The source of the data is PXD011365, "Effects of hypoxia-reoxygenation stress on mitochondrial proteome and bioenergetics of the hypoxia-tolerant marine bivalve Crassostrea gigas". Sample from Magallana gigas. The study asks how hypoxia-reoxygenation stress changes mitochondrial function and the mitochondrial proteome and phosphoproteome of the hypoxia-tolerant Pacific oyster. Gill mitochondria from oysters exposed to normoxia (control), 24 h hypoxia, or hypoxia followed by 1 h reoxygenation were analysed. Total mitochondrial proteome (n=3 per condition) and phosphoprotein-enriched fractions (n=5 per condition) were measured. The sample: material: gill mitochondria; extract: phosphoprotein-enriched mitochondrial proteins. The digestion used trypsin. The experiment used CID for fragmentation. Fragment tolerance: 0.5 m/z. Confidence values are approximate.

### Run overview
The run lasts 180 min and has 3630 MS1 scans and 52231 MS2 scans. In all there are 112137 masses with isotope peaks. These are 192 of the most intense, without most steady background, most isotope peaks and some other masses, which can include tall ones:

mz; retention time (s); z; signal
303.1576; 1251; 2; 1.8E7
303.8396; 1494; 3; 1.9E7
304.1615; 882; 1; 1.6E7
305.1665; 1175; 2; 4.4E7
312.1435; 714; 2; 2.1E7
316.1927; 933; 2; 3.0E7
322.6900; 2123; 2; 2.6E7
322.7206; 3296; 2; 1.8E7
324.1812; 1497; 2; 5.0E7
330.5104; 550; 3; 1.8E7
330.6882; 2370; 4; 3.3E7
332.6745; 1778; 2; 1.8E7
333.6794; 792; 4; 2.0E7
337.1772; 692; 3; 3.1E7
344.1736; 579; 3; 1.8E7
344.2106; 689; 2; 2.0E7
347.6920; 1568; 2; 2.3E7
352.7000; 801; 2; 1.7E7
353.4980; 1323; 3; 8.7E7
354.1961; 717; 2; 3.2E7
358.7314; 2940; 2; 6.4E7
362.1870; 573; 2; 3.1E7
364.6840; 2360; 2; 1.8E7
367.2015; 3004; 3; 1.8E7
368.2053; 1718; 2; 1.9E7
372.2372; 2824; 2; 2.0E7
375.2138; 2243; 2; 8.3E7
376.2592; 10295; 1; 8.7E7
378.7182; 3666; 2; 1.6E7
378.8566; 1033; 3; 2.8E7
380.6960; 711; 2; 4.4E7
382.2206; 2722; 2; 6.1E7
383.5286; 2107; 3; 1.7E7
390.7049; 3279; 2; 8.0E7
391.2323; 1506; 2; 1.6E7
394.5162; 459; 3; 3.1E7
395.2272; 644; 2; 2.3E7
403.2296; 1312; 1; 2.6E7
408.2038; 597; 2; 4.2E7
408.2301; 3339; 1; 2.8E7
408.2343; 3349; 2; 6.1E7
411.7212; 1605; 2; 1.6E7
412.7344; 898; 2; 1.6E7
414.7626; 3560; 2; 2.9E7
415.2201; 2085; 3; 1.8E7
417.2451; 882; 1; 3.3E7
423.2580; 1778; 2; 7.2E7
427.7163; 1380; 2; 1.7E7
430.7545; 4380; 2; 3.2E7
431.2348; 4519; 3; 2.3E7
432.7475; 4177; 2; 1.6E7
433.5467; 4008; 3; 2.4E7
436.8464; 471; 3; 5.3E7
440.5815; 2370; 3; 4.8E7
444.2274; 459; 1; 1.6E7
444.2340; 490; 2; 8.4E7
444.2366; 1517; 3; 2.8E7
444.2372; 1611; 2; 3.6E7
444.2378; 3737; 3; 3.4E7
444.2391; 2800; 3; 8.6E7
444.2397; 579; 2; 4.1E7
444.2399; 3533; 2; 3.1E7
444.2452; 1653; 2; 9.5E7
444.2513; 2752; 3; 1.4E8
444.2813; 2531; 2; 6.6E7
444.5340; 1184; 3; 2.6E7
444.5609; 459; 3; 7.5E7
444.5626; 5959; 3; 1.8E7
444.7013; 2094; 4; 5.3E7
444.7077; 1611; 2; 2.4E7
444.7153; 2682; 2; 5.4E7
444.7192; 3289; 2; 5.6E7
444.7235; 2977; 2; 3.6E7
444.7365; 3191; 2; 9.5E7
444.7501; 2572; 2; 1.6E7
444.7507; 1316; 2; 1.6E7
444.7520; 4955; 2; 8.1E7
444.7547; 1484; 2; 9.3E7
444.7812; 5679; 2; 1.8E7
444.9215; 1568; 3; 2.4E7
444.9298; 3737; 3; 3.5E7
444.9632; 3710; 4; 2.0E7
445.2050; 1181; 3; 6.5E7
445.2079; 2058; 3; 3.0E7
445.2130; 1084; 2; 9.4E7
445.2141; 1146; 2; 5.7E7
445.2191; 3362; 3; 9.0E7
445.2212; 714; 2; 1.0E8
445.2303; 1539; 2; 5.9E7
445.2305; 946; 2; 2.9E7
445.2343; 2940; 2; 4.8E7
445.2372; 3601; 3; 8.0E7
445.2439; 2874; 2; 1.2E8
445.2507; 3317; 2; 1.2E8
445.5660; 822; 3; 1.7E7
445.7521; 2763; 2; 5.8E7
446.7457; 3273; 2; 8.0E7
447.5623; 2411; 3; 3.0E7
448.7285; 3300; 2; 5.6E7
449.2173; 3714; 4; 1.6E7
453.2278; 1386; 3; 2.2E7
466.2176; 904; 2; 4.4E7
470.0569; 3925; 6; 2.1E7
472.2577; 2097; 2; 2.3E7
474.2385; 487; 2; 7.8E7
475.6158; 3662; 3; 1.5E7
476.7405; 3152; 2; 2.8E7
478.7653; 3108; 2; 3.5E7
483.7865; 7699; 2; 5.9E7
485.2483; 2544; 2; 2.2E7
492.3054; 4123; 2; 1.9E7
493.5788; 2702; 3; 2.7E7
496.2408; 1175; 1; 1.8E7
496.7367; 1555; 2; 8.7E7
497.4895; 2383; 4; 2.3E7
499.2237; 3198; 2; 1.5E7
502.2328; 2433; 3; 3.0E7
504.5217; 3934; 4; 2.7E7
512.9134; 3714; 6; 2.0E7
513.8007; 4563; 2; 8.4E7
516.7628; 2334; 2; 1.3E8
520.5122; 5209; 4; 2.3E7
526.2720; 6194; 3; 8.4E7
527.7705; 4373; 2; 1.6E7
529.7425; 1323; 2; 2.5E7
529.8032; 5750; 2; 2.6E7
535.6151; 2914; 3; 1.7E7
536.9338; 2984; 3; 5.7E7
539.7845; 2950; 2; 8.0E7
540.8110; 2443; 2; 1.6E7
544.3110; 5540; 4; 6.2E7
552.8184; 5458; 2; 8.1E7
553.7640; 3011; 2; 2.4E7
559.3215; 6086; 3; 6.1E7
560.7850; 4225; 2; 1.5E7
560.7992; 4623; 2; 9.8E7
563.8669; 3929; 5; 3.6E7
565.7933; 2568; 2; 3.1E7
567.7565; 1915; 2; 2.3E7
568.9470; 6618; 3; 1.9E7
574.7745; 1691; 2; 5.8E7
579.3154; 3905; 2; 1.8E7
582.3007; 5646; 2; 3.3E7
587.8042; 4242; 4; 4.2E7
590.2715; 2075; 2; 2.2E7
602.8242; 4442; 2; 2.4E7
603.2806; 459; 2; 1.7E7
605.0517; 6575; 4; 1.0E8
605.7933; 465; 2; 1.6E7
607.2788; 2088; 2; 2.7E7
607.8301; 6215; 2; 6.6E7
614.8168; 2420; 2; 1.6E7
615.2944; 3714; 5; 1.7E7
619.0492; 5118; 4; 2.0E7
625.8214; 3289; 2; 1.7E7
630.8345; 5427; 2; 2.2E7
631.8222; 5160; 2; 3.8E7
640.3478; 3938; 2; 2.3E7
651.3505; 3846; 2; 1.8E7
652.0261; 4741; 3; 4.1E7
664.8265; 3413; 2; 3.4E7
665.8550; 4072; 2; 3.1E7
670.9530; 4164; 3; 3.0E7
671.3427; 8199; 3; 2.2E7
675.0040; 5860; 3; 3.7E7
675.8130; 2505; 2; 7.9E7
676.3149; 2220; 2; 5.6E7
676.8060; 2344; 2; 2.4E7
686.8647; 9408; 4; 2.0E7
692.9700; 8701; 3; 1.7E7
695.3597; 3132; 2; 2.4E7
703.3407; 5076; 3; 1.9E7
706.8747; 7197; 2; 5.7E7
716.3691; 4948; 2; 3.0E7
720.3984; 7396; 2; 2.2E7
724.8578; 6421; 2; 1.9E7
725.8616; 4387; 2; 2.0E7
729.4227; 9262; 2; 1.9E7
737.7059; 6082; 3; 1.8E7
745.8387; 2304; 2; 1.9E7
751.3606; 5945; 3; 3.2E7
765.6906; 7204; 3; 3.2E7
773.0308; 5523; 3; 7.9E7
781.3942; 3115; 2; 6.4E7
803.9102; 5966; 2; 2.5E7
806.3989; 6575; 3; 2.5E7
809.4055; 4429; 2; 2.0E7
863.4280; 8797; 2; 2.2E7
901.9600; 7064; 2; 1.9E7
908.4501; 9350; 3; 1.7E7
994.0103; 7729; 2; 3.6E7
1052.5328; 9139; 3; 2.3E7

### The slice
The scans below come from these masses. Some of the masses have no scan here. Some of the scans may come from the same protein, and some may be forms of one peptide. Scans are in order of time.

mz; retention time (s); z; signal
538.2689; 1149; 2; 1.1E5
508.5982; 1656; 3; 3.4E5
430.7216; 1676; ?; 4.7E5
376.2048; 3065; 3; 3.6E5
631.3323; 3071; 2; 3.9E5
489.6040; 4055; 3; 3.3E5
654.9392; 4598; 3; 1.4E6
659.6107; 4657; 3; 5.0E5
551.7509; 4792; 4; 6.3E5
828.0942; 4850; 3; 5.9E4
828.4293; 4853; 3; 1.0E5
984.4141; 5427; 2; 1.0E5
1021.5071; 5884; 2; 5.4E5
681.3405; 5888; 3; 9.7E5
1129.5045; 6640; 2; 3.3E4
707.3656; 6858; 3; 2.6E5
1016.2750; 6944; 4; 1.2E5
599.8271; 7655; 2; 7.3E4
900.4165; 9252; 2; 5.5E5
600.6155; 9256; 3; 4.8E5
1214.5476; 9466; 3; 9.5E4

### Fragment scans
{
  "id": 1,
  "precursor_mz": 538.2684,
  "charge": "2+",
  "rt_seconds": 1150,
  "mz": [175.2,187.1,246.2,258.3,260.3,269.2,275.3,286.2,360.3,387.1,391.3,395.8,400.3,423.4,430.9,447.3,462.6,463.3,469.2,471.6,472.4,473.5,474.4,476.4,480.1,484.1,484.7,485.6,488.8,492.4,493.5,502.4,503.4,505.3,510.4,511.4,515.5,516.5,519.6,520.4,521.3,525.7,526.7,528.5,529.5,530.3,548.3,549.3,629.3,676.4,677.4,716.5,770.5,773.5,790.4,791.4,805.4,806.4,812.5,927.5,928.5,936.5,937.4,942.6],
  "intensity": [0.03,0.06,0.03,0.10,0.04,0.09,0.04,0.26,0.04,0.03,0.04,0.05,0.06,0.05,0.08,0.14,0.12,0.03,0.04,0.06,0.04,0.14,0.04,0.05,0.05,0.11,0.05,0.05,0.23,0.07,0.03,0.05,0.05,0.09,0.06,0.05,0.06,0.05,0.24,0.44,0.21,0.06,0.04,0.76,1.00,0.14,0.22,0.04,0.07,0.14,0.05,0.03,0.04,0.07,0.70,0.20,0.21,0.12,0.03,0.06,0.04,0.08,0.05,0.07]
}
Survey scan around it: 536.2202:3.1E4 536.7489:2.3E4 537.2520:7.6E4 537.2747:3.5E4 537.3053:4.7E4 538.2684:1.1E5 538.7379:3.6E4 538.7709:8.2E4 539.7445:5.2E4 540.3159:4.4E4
Interpreted peaks: 175.2 y1, 246.2 y2, 258.3 a2, 269.2 b2-NH3, 286.2 b2, 360.3 y3, 395.8 y7++, 400.3 b3, 447.3 y4, 488.8 y8++, 529.5 prec-H2O++, 548.3 y5, 549.3 y5 isotope, 629.3 b5, 676.4 y6, 677.4 y6 isotope, 716.5 b6, 773.5 y7-NH3, 790.4 y7, 791.4 y7 isotope, 812.5 b7-H2O
Sequence: VWNQTSNAR (99%)
From: Importin N-terminal domain-containing protein (A0A8W8MCU3, Magallana gigas)

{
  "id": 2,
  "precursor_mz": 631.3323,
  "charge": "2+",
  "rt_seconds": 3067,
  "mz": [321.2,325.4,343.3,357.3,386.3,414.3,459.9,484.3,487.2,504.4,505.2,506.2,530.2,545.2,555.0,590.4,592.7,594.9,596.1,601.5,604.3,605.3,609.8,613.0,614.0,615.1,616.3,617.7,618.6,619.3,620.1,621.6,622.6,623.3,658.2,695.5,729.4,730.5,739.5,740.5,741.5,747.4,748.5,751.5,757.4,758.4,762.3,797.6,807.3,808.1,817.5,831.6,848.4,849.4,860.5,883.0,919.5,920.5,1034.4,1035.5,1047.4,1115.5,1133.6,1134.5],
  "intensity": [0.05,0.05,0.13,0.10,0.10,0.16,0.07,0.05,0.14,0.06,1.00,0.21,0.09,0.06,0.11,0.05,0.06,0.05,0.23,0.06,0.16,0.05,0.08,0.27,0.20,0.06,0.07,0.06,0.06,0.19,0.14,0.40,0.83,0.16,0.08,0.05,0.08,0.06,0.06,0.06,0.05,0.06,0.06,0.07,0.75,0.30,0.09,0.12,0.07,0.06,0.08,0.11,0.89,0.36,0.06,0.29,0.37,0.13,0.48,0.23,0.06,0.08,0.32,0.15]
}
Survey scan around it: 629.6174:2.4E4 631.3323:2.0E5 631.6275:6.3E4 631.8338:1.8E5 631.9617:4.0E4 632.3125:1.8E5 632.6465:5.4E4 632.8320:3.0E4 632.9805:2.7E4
Interpreted peaks: 321.2 y2, 343.3 b3, 386.3 a4, 414.3 b4, 487.2 y4-H2O, 505.2 y4, 506.2 y4 isotope, 604.3 y5, 605.3 y5 isotope, 622.6 prec-H2O++, 658.2 b6, 729.4 a7, 739.5 b7-H2O, 740.5 b7-NH3, 751.5 y6, 757.4 b7, 758.4 b7 isotope, 848.4 y7, 849.4 y7 isotope, 919.5 y8, 920.5 y8 isotope, 1034.4 y9, 1035.5 y9 isotope, 1133.6 y10, 1134.5 y10 isotope
Sequence: KVDAPFVPSC(+71.04)K (75%)
From: cAMP-dependent protein kinase (A0A8W8JS02, Magallana gigas), if the peptide is right

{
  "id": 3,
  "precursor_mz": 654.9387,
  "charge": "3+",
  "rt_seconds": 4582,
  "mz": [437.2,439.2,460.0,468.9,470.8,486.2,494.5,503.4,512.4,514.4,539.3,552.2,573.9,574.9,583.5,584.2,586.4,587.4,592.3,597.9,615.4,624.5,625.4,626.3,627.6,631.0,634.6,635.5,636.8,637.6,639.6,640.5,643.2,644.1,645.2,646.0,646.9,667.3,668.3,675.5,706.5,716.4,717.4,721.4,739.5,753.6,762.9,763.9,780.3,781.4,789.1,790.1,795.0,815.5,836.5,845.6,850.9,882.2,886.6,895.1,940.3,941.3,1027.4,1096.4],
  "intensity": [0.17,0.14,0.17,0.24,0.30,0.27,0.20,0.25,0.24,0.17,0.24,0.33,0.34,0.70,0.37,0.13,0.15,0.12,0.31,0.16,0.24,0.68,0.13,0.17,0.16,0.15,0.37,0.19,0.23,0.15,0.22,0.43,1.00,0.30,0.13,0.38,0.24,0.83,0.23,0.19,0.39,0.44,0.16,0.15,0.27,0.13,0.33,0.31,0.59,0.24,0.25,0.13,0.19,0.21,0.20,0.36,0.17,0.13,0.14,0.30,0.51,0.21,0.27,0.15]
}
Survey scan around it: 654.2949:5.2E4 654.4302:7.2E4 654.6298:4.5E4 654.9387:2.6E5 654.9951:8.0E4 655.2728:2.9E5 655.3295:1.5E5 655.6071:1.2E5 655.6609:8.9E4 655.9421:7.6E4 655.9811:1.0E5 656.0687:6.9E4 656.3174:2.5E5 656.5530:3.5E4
Interpreted peaks: 437.2 y3, 439.2 b3, 468.9 b8++, 470.8 y7++, 503.4 b9-H2O++, 512.4 b9++, 514.4 y8++, 552.2 y4, 592.3 b10++, 667.3 y5, 668.3 y5 isotope, 706.5 b12++, 762.9 y13++, 780.3 y6, 781.4 y6 isotope, 895.1 b15++, 940.3 y7, 941.3 y7 isotope, 1027.4 y8
Sequence: WDHPGQNTSC(+57.02)LDDFDR (99%)
From: cAMP-dependent protein kinase (A0A8W8JS02, Magallana gigas)

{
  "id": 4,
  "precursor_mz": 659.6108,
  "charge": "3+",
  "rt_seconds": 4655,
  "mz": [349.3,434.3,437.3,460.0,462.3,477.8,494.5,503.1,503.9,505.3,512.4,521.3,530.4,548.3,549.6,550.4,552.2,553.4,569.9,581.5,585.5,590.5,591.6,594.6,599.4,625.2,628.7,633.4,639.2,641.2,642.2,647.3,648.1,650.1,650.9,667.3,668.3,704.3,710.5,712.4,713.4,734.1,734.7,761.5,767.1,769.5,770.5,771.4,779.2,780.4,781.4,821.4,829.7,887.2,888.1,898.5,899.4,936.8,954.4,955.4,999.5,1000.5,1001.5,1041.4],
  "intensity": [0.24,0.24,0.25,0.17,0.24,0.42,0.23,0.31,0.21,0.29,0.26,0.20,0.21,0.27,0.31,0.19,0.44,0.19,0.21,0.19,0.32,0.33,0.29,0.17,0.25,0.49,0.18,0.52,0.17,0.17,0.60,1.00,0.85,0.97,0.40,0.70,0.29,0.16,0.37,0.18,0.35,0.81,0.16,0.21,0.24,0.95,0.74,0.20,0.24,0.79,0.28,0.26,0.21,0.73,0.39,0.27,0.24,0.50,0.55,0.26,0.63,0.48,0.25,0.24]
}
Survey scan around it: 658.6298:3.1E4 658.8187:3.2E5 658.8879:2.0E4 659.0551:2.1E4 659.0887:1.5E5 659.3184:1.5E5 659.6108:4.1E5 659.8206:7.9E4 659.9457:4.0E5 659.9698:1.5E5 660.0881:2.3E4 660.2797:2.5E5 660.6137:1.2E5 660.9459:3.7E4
Compared with scan 3, this peptide measures about 14.02 Da heavier. Recurring here: scan 3's y3, y4, y5 and y6. Moved by the same mass, divided by the ion's charge: that scan's b10++ to 599.4, b12++ to 713.4, y7 to 954.4, y8 to 1041.4, y8++ to 521.3.
Interpreted peaks: 437.3 y3, 512.4 b9++ or y8-H2O++, 521.3 y8++, 552.2 y4, 553.4 y4 isotope, 599.4 b10++, 628.7 y10++, 667.3 y5, 668.3 y5 isotope, 704.3 b6-NH3 or b12-H2O++, 713.4 b12++, 780.4 y6, 781.4 y6 isotope, 954.4 y7, 955.4 y7 isotope, 1041.4 y8
Sequence: WDHPGQNTSC(+71.04)LDDFDR (90%)
From: cAMP-dependent protein kinase (A0A8W8JS02, Magallana gigas)

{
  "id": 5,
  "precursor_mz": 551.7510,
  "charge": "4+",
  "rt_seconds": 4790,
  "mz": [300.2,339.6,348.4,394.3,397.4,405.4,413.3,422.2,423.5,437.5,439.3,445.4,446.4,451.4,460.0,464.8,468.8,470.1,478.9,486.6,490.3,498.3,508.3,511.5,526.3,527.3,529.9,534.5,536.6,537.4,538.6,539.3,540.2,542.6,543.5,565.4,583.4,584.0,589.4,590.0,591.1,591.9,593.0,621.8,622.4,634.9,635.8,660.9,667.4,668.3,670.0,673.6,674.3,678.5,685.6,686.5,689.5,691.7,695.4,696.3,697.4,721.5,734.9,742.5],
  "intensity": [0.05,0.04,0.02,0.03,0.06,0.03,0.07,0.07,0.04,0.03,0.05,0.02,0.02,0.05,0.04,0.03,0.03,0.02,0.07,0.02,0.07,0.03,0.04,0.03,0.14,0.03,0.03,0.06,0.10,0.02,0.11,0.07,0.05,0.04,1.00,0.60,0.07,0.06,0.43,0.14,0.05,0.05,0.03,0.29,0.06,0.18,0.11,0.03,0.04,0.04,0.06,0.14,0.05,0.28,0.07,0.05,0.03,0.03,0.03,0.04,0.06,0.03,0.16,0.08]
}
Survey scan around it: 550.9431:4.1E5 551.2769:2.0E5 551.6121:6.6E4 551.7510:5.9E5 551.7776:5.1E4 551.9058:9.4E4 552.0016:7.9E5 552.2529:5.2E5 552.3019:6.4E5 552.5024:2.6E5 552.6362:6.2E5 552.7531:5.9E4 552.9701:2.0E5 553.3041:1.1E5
Interpreted peaks: 589.4 y15+++, 634.9 y10++, 673.6 y17+++, 678.5 y5, 742.5 y12++
Sequence: WDHPGQNTSC(+57.02)LDDFDRIK (99%)
From: cAMP-dependent protein kinase (A0A8W8JS02, Magallana gigas)

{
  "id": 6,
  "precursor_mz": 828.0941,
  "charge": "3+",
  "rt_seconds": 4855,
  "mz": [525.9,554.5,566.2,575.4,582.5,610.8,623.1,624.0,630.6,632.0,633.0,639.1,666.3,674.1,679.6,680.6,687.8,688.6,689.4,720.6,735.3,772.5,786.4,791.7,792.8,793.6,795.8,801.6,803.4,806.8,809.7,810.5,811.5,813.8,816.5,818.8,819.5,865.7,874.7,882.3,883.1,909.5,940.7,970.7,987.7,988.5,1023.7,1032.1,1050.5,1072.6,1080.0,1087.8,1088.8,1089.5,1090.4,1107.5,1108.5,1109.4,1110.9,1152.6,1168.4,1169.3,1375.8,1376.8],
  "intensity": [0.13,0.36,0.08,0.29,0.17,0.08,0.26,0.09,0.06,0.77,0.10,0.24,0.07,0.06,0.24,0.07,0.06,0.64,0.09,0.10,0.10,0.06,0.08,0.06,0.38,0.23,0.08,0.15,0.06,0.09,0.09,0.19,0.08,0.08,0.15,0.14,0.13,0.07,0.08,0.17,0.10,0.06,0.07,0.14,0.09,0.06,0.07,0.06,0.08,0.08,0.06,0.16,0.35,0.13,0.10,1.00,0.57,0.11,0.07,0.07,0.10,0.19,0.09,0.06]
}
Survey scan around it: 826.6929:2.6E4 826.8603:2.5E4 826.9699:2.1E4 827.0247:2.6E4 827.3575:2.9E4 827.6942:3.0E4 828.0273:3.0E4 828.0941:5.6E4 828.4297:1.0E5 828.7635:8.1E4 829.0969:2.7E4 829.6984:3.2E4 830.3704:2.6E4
Interpreted peaks: 525.9 b12++, 554.5 y10++, 575.4 b13++, 610.8 y11++, 623.1 b14-H2O++, 632.0 b14++, 679.6 b15-H2O++, 688.6 b15++, 735.3 y6, 874.7 b19++, 1032.1 b22++, 1050.5 b12, 1088.8 b23++, 1107.5 y10, 1108.5 y10 isotope, 1375.8 b15, 1376.8 b15 isotope
Sequence: SLGGHTGGVNAVVLIPTSSSNNIC(+57.02)K (90%)
From: Importin N-terminal domain-containing protein (A0A8W8MCU3, Magallana gigas)

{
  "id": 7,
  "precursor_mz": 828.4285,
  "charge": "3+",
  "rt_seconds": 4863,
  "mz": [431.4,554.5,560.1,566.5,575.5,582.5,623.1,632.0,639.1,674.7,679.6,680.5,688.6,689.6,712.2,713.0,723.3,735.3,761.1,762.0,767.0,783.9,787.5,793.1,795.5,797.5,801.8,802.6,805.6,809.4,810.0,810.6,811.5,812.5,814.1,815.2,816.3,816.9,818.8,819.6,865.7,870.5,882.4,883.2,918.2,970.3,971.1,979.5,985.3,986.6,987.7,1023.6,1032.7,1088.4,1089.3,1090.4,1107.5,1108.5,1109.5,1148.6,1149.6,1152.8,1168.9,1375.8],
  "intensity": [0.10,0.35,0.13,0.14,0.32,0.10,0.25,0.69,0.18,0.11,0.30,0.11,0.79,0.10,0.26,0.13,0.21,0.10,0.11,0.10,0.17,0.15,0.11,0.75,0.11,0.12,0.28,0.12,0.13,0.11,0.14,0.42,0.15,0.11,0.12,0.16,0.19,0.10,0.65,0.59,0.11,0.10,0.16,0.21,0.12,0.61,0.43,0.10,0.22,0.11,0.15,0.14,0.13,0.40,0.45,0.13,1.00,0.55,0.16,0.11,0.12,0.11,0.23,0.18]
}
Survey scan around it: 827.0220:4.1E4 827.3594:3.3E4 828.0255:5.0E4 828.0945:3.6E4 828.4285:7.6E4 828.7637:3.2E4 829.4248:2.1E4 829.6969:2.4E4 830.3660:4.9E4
Interpreted peaks: 554.5 y10++, 566.5 b13-H2O++, 575.5 b13++, 632.0 b14++, 688.6 b15++, 735.3 y6, 787.5 b17++, 865.7 b19-H2O++, 918.2 b20++, 1088.4 b23++, 1107.5 y10, 1108.5 y10 isotope, 1149.6 b13, 1168.9 b24++, 1375.8 b15
Sequence: SLGGHTGGVNAVVLIPTSSSNNIC(+57.02)K with an M+1 precursor (90%)
From: Importin N-terminal domain-containing protein (A0A8W8MCU3, Magallana gigas)

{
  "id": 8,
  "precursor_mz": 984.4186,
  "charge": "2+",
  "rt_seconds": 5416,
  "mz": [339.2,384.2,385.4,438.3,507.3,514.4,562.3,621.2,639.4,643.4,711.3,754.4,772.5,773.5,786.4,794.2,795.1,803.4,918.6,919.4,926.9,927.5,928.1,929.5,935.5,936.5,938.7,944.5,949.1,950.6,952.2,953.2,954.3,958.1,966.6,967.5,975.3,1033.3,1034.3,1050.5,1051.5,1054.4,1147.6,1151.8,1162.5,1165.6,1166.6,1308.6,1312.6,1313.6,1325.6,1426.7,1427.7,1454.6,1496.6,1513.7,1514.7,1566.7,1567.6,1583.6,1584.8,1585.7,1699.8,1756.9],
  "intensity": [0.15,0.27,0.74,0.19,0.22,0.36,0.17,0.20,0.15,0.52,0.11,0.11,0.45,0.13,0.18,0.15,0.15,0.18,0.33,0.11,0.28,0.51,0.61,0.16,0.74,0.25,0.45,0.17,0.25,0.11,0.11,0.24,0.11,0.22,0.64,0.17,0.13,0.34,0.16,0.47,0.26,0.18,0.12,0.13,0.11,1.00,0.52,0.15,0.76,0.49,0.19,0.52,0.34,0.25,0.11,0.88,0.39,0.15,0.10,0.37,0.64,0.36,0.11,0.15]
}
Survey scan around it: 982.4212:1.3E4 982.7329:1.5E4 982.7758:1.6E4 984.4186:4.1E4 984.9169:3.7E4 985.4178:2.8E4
Interpreted peaks: 384.2 b4, 385.4 y3, 438.3 b5-NH3, 514.4 y4, 639.4 b7-NH3, 643.4 y5, 754.4 y6-H2O, 772.5 y6, 773.5 y6 isotope, 786.4 b8-NH3, 803.4 b8, 927.5 y16++, 935.5 y7, 936.5 y7 isotope, 975.3 prec-H2O++, 1050.5 y8, 1051.5 y8 isotope, 1147.6 y9-H2O, 1165.6 y9, 1166.6 y9 isotope, 1308.6 b12-NH3, 1312.6 y10, 1313.6 y10 isotope, 1325.6 b12, 1426.7 y11, 1427.7 y11 isotope, 1454.6 b13, 1496.6 y12-NH3, 1513.7 y12, 1514.7 y12 isotope, 1566.7 b14-NH3, 1567.6 b14-NH3 isotope, 1583.6 b14, 1584.8 y13, 1585.7 y13 isotope, 1699.8 y14, 1756.9 y15
Sequence: (+57.02)-GPGDASNFDDYEEEPLR (75%)
From: cAMP-dependent protein kinase (A0A8W8JS02, Magallana gigas), if the peptide is right

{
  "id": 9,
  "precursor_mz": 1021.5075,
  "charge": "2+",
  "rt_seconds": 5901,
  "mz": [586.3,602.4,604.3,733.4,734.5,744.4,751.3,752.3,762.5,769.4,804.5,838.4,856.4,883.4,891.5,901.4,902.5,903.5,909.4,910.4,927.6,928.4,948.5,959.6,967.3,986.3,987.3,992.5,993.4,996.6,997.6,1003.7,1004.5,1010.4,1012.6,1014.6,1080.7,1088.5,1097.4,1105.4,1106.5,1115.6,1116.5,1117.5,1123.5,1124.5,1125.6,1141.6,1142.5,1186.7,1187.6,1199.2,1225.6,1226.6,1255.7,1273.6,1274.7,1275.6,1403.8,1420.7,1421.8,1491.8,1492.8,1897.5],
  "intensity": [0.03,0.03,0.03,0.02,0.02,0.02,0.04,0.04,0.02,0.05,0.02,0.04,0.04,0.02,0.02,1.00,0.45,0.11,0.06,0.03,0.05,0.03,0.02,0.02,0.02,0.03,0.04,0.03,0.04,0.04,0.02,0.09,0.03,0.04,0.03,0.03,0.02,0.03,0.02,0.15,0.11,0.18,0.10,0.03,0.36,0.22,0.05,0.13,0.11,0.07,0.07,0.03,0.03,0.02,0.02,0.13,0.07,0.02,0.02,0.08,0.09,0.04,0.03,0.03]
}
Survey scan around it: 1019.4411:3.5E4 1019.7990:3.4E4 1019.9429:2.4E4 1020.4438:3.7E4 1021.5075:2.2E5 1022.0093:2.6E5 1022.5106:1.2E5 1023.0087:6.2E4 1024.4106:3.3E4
Interpreted peaks: 602.4 y5, 604.3 b6-H2O, 751.3 b7-H2O, 769.4 b7, 804.5 y7, 856.4 b8, 883.4 y8-H2O, 901.4 y8, 902.5 y8 isotope, 909.4 b9-H2O, 927.6 b9, 928.4 b9 isotope, 996.6 y9-H2O, 1010.4 b10-H2O, 1012.6 prec-H2O++, 1014.6 y9, 1115.6 y10, 1116.5 y10 isotope, 1123.5 b11-H2O, 1141.6 b11, 1142.5 b11 isotope, 1186.7 y11, 1255.7 y12-H2O, 1273.6 y12, 1274.7 y12 isotope, 1403.8 y13-NH3, 1420.7 y13, 1491.8 y14, 1492.8 y14 isotope
Sequence: GYQTTAFSATLPSDQDIVK (99%)
From: Chloride intracellular channel exc-4 (CGI_10017823, K1R973, Magallana gigas)

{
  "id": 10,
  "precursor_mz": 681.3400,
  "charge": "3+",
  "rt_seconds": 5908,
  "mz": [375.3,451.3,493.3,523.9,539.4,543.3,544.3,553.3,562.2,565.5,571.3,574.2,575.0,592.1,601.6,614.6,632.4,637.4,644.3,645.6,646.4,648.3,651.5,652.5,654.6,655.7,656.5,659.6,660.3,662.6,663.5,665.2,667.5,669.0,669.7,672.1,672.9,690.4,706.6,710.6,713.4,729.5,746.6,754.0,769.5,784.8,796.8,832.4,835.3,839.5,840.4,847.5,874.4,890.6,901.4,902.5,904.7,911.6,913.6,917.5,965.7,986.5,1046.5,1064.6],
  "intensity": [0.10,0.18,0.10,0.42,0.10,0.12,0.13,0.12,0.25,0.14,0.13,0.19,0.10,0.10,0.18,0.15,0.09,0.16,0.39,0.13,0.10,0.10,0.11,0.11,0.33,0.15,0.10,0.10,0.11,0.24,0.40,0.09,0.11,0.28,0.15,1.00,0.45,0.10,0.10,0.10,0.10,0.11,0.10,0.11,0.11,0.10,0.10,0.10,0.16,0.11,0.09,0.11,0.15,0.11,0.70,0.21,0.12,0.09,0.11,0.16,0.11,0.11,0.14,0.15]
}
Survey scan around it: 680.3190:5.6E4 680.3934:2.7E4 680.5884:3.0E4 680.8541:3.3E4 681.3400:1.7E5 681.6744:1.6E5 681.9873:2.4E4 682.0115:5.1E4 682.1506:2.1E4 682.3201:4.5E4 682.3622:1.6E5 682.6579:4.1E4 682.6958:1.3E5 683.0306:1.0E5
Interpreted peaks: 571.3 b11++, 637.4 y12++, 654.6 b13-H2O++, 663.5 b13++, 746.6 y14++, 784.8 b15++, 847.5 y16++, 901.4 y8, 902.5 y8 isotope, 911.6 y17++
Sequence: GYQTTAFSATLPSDQDIVK (90%)
From: Chloride intracellular channel exc-4 (CGI_10017823, K1R973, Magallana gigas)

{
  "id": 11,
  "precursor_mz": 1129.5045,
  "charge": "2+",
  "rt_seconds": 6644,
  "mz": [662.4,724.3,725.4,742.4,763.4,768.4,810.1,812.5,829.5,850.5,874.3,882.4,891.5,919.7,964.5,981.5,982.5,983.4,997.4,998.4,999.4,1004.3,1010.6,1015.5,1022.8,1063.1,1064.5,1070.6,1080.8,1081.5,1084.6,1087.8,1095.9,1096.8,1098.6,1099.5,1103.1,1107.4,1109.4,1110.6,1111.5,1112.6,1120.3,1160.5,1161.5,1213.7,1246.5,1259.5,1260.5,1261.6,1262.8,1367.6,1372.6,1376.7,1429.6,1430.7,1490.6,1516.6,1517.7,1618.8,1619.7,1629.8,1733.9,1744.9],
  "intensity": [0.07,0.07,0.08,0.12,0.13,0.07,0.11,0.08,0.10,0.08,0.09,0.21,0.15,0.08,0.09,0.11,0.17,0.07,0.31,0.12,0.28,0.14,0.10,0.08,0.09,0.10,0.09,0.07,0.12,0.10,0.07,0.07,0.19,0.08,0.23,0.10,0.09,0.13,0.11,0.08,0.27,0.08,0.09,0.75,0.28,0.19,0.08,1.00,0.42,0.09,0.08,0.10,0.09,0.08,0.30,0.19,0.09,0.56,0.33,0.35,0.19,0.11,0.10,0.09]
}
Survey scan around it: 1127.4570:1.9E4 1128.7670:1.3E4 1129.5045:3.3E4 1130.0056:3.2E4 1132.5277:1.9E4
Interpreted peaks: 724.3 b7-H2O, 725.4 b7-NH3, 742.4 b7, 768.4 y6, 829.5 b8, 882.4 y7, 981.5 b10-H2O, 982.5 b10-NH3, 983.4 b10-NH3 isotope, 997.4 y8, 998.4 y8 isotope, 999.4 b10, 1070.6 a11, 1098.6 b11, 1099.5 b11 isotope, 1120.3 prec-H2O++, 1160.5 y9, 1161.5 y9 isotope, 1259.5 y10, 1260.5 y10 isotope, 1372.6 y11, 1376.7 b13, 1429.6 y12, 1430.7 y12 isotope, 1490.6 b14, 1516.6 y13, 1517.7 y13 isotope, 1629.8 y14, 1744.9 y15
Sequence: NVN(+0.98)GQDISGIVYDNYDDVEK (85%); alternatively N(+0.98)VNGQDISGIVYDNYDDVEK (5%); alternatively NVNGQ(+0.98)DISGIVYDNYDDVEK (5%)
From: Chloride intracellular channel exc-4 (CGI_10017823, K1R973, Magallana gigas)

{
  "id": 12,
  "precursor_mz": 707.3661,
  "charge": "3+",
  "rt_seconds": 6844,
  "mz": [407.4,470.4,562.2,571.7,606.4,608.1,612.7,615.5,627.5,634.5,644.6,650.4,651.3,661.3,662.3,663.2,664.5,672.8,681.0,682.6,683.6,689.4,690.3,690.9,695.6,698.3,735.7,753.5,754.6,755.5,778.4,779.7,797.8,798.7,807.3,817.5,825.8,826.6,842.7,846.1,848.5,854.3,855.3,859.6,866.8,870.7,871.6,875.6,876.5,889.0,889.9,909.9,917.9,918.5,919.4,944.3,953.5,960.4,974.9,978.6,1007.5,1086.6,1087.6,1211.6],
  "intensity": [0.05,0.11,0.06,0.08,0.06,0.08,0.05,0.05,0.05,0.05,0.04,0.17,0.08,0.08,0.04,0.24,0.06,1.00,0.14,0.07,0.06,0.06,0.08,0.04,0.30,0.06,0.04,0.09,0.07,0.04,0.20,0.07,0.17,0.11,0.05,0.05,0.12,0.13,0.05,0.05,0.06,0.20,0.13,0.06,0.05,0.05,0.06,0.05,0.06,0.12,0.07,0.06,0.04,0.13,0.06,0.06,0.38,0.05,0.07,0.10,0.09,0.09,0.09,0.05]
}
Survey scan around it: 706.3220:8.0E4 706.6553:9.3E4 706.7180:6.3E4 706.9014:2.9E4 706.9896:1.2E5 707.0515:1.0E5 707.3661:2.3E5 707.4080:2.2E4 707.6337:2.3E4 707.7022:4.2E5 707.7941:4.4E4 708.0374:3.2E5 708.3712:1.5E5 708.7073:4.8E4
Interpreted peaks: none made
Sequence: none found

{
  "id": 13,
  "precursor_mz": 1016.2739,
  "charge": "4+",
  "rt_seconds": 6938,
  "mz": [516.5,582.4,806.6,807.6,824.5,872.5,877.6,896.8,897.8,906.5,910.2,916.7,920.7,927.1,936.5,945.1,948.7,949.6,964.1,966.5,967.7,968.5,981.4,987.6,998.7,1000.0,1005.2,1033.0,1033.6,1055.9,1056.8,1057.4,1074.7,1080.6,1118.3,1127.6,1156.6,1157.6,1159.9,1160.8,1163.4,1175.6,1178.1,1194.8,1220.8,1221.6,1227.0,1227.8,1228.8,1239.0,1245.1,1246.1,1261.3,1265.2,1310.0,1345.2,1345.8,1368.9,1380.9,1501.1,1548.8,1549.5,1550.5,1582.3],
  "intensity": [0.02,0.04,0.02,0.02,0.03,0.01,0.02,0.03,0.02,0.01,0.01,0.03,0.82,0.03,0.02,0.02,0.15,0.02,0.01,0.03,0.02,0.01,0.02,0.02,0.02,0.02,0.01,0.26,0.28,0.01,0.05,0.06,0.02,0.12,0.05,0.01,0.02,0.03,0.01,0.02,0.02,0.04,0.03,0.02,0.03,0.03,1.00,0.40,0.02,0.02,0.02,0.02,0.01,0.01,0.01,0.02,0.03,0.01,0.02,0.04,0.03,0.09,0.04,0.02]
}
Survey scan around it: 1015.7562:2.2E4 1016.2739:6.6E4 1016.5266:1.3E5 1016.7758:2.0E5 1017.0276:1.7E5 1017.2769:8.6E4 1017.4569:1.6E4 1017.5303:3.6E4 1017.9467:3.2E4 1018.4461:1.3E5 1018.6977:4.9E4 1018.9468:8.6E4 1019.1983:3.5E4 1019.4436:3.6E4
Interpreted peaks: 516.5 y4, 824.5 b9, 877.6 b10-H2O, 920.7 y25+++, 948.7 b11-H2O, 949.6 b11-H2O isotope, 966.5 b11, 987.6 y8, 1033.0 y29+++, 1080.6 y31+++, 1157.6 y10, 1160.8 b13, 1227.0 y36+++, 1246.1 y22++, 1345.2 y24++, 1548.8 y29++
Sequence: GLTLPGGDIAAPPAAAPTGDHIEKPNNEISGIDLQDLQQK (99%)
From: mitogen-activated protein kinase kinase (A0A8W8HQ27, Magallana gigas)

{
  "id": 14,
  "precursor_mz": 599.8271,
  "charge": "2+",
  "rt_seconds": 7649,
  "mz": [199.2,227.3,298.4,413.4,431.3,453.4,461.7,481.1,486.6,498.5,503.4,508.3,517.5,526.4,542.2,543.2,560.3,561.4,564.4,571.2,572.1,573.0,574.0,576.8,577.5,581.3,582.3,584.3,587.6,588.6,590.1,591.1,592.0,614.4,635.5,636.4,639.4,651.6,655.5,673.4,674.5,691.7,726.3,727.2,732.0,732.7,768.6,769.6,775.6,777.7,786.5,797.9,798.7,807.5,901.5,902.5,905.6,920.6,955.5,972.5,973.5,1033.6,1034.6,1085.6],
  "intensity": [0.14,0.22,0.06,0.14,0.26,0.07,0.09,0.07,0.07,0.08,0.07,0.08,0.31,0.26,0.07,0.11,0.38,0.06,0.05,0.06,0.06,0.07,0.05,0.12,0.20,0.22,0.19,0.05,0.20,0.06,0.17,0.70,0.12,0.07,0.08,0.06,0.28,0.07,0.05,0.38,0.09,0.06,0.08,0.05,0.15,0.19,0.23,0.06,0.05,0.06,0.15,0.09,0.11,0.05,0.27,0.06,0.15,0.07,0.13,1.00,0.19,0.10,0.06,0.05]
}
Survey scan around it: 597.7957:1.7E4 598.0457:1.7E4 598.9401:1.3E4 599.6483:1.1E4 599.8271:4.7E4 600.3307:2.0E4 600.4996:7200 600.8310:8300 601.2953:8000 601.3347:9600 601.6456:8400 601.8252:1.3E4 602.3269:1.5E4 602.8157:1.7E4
Interpreted peaks: 298.4 b3, 413.4 y3-H2O, 431.3 y3, 508.3 b5-H2O, 526.4 b5, 560.3 y4, 561.4 y4 isotope, 591.1 prec-H2O++, 639.4 b6, 655.5 y5-H2O, 673.4 y5, 674.5 y5 isotope, 768.6 b7, 769.6 b7 isotope, 901.5 y7, 902.5 y7 isotope, 905.6 b8
Sequence: PSIEVLEHFK (35%); alternatively LEGLPYIEHK (25%)

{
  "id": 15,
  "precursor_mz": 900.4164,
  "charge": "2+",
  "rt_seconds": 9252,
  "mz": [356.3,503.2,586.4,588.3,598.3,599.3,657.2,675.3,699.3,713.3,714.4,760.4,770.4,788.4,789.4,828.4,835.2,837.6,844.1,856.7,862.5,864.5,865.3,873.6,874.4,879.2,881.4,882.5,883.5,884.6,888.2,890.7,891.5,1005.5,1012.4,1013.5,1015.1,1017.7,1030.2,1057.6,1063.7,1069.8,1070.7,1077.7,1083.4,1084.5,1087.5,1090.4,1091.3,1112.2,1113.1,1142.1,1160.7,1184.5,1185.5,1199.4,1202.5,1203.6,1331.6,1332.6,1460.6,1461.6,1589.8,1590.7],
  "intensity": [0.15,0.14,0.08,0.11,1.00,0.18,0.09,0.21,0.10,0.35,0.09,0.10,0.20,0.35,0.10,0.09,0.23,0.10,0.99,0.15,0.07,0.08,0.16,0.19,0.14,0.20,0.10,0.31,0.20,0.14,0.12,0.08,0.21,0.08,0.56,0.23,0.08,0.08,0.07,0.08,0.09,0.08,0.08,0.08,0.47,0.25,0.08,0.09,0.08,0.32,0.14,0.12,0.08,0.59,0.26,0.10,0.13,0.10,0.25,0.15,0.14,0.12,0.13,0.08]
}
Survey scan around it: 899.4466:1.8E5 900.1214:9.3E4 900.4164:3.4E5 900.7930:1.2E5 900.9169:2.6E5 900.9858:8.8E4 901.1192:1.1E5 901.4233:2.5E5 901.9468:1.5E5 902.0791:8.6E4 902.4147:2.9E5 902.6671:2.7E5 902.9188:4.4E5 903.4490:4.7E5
Interpreted peaks: 588.3 a5, 598.3 y4, 599.3 y4 isotope, 699.3 b6-H2O, 713.3 y5, 714.4 y5 isotope, 760.4 a7, 770.4 b7-H2O, 788.4 b7, 789.4 b7 isotope, 844.1 y13++, 881.4 y6-H2O, 891.5 prec-H2O++, 1012.4 y7, 1013.5 y7 isotope, 1083.4 y8, 1084.5 y8 isotope, 1087.5 b9, 1184.5 y9, 1185.5 y9 isotope, 1202.5 b10, 1203.6 b10 isotope, 1331.6 y10, 1332.6 y10 isotope, 1460.6 y11, 1461.6 y11 isotope, 1589.8 y12, 1590.7 y12 isotope
Sequence: IPEEFTAIWDYMER (99%)
From: Chloride intracellular channel exc-4 (CGI_10017823, K1R973, Magallana gigas)

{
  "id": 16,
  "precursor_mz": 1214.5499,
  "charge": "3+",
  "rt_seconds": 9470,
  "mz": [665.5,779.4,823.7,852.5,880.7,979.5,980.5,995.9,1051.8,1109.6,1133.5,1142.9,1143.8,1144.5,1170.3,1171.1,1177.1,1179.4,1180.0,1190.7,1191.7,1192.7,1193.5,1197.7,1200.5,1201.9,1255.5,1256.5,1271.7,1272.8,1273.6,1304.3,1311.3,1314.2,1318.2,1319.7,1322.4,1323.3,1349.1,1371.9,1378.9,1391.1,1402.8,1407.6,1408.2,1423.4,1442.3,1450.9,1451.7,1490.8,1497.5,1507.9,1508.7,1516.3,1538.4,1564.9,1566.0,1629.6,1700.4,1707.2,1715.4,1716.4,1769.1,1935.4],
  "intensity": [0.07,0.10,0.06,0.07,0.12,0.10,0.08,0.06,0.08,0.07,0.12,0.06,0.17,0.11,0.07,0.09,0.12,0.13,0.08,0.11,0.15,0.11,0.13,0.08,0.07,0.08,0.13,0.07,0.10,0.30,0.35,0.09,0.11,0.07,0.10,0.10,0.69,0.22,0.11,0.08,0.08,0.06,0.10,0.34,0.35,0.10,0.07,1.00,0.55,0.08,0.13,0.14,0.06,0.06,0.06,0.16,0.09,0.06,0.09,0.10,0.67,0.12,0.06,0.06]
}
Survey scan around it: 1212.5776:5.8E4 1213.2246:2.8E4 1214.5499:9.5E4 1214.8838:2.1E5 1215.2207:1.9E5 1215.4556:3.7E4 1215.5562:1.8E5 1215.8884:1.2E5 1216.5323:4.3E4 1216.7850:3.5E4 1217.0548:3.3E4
Interpreted peaks: 665.5 y5, 779.4 y6, 979.5 y8, 1143.8 y29+++, 1191.7 y19++, 1255.5 y10, 1256.5 y10 isotope, 1322.4 y21++, 1378.9 y22++, 1402.8 y11, 1407.6 y23++, 1423.4 b25-H2O++, 1442.3 y24-H2O++, 1450.9 y24++, 1490.8 b14, 1507.9 y25++, 1629.6 y27++
Sequence: NVNGQDISGIVYDN(+0.98)YDDVEKFFESINFNC(+57.02)PK (40%); alternatively NVNGQDISGIVYDNYDDVEKFFESIN(+0.98)FNC(+57.02)PK (25%); alternatively NVNGQDISGIVYDNYDDVEKFFESINFN(+0.98)C(+57.02)PK (5%)
From: Chloride intracellular channel exc-4 (CGI_10017823, K1R973, Magallana gigas), if the peptide is right

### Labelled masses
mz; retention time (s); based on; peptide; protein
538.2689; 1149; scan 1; VWNQTSNAR; Importin N-terminal domain-containing protein (A0A8W8MCU3)
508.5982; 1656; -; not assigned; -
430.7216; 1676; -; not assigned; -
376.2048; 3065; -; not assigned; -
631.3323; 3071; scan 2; KVDAPFVPSC(+71.04)K (uncertain); cAMP-dependent protein kinase (A0A8W8JS02), if the peptide is right
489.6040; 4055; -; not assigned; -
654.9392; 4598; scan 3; WDHPGQNTSC(+57.02)LDDFDR; cAMP-dependent protein kinase (A0A8W8JS02)
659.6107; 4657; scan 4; WDHPGQNTSC(+71.04)LDDFDR; cAMP-dependent protein kinase (A0A8W8JS02)
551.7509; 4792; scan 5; WDHPGQNTSC(+57.02)LDDFDRIK; cAMP-dependent protein kinase (A0A8W8JS02)
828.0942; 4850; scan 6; SLGGHTGGVNAVVLIPTSSSNNIC(+57.02)K; Importin N-terminal domain-containing protein (A0A8W8MCU3)
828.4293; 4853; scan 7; SLGGHTGGVNAVVLIPTSSSNNIC(+57.02)K with an M+1 precursor; Importin N-terminal domain-containing protein (A0A8W8MCU3)
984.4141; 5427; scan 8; (+57.02)-GPGDASNFDDYEEEPLR (uncertain); cAMP-dependent protein kinase (A0A8W8JS02), if the peptide is right
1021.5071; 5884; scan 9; GYQTTAFSATLPSDQDIVK; Chloride intracellular channel exc-4 (K1R973)
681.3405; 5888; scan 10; GYQTTAFSATLPSDQDIVK; Chloride intracellular channel exc-4 (K1R973)
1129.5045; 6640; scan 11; NVN(+0.98)GQDISGIVYDNYDDVEK (site uncertain); Chloride intracellular channel exc-4 (K1R973)
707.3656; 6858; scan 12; not assigned; -
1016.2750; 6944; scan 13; GLTLPGGDIAAPPAAAPTGDHIEKPNNEISGIDLQDLQQK; mitogen-activated protein kinase kinase (A0A8W8HQ27)
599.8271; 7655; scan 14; PSIEVLEHFK (only a guess); -
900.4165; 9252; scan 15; IPEEFTAIWDYMER; Chloride intracellular channel exc-4 (K1R973)
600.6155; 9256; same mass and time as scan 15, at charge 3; IPEEFTAIWDYMER; Chloride intracellular channel exc-4 (K1R973)
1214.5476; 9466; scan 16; NVNGQDISGIVYDN(+0.98)YDDVEKFFESINFNC(+57.02)PK (only a guess); Chloride intracellular channel exc-4 (K1R973), if the peptide is right

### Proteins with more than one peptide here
- Scans 1, 6 and 7: 2 peptides of Importin N-terminal domain-containing protein (A0A8W8MCU3, Magallana gigas). These scans cover residues 260-284 and 529-537 of its 600 residues.
- Scans 3, 4 and 5: 2 peptides of cAMP-dependent protein kinase (A0A8W8JS02, Magallana gigas). These scans cover residues 52-69 of its 372 residues. Scans 2 and 8 may belong here too.
- Scans 9, 10, 11 and 15: 3 peptides of Chloride intracellular channel exc-4 (CGI_10017823, K1R973, Magallana gigas). These scans cover residues 92-111 and 208-240 of its 292 residues. Scan 16 may belong here too.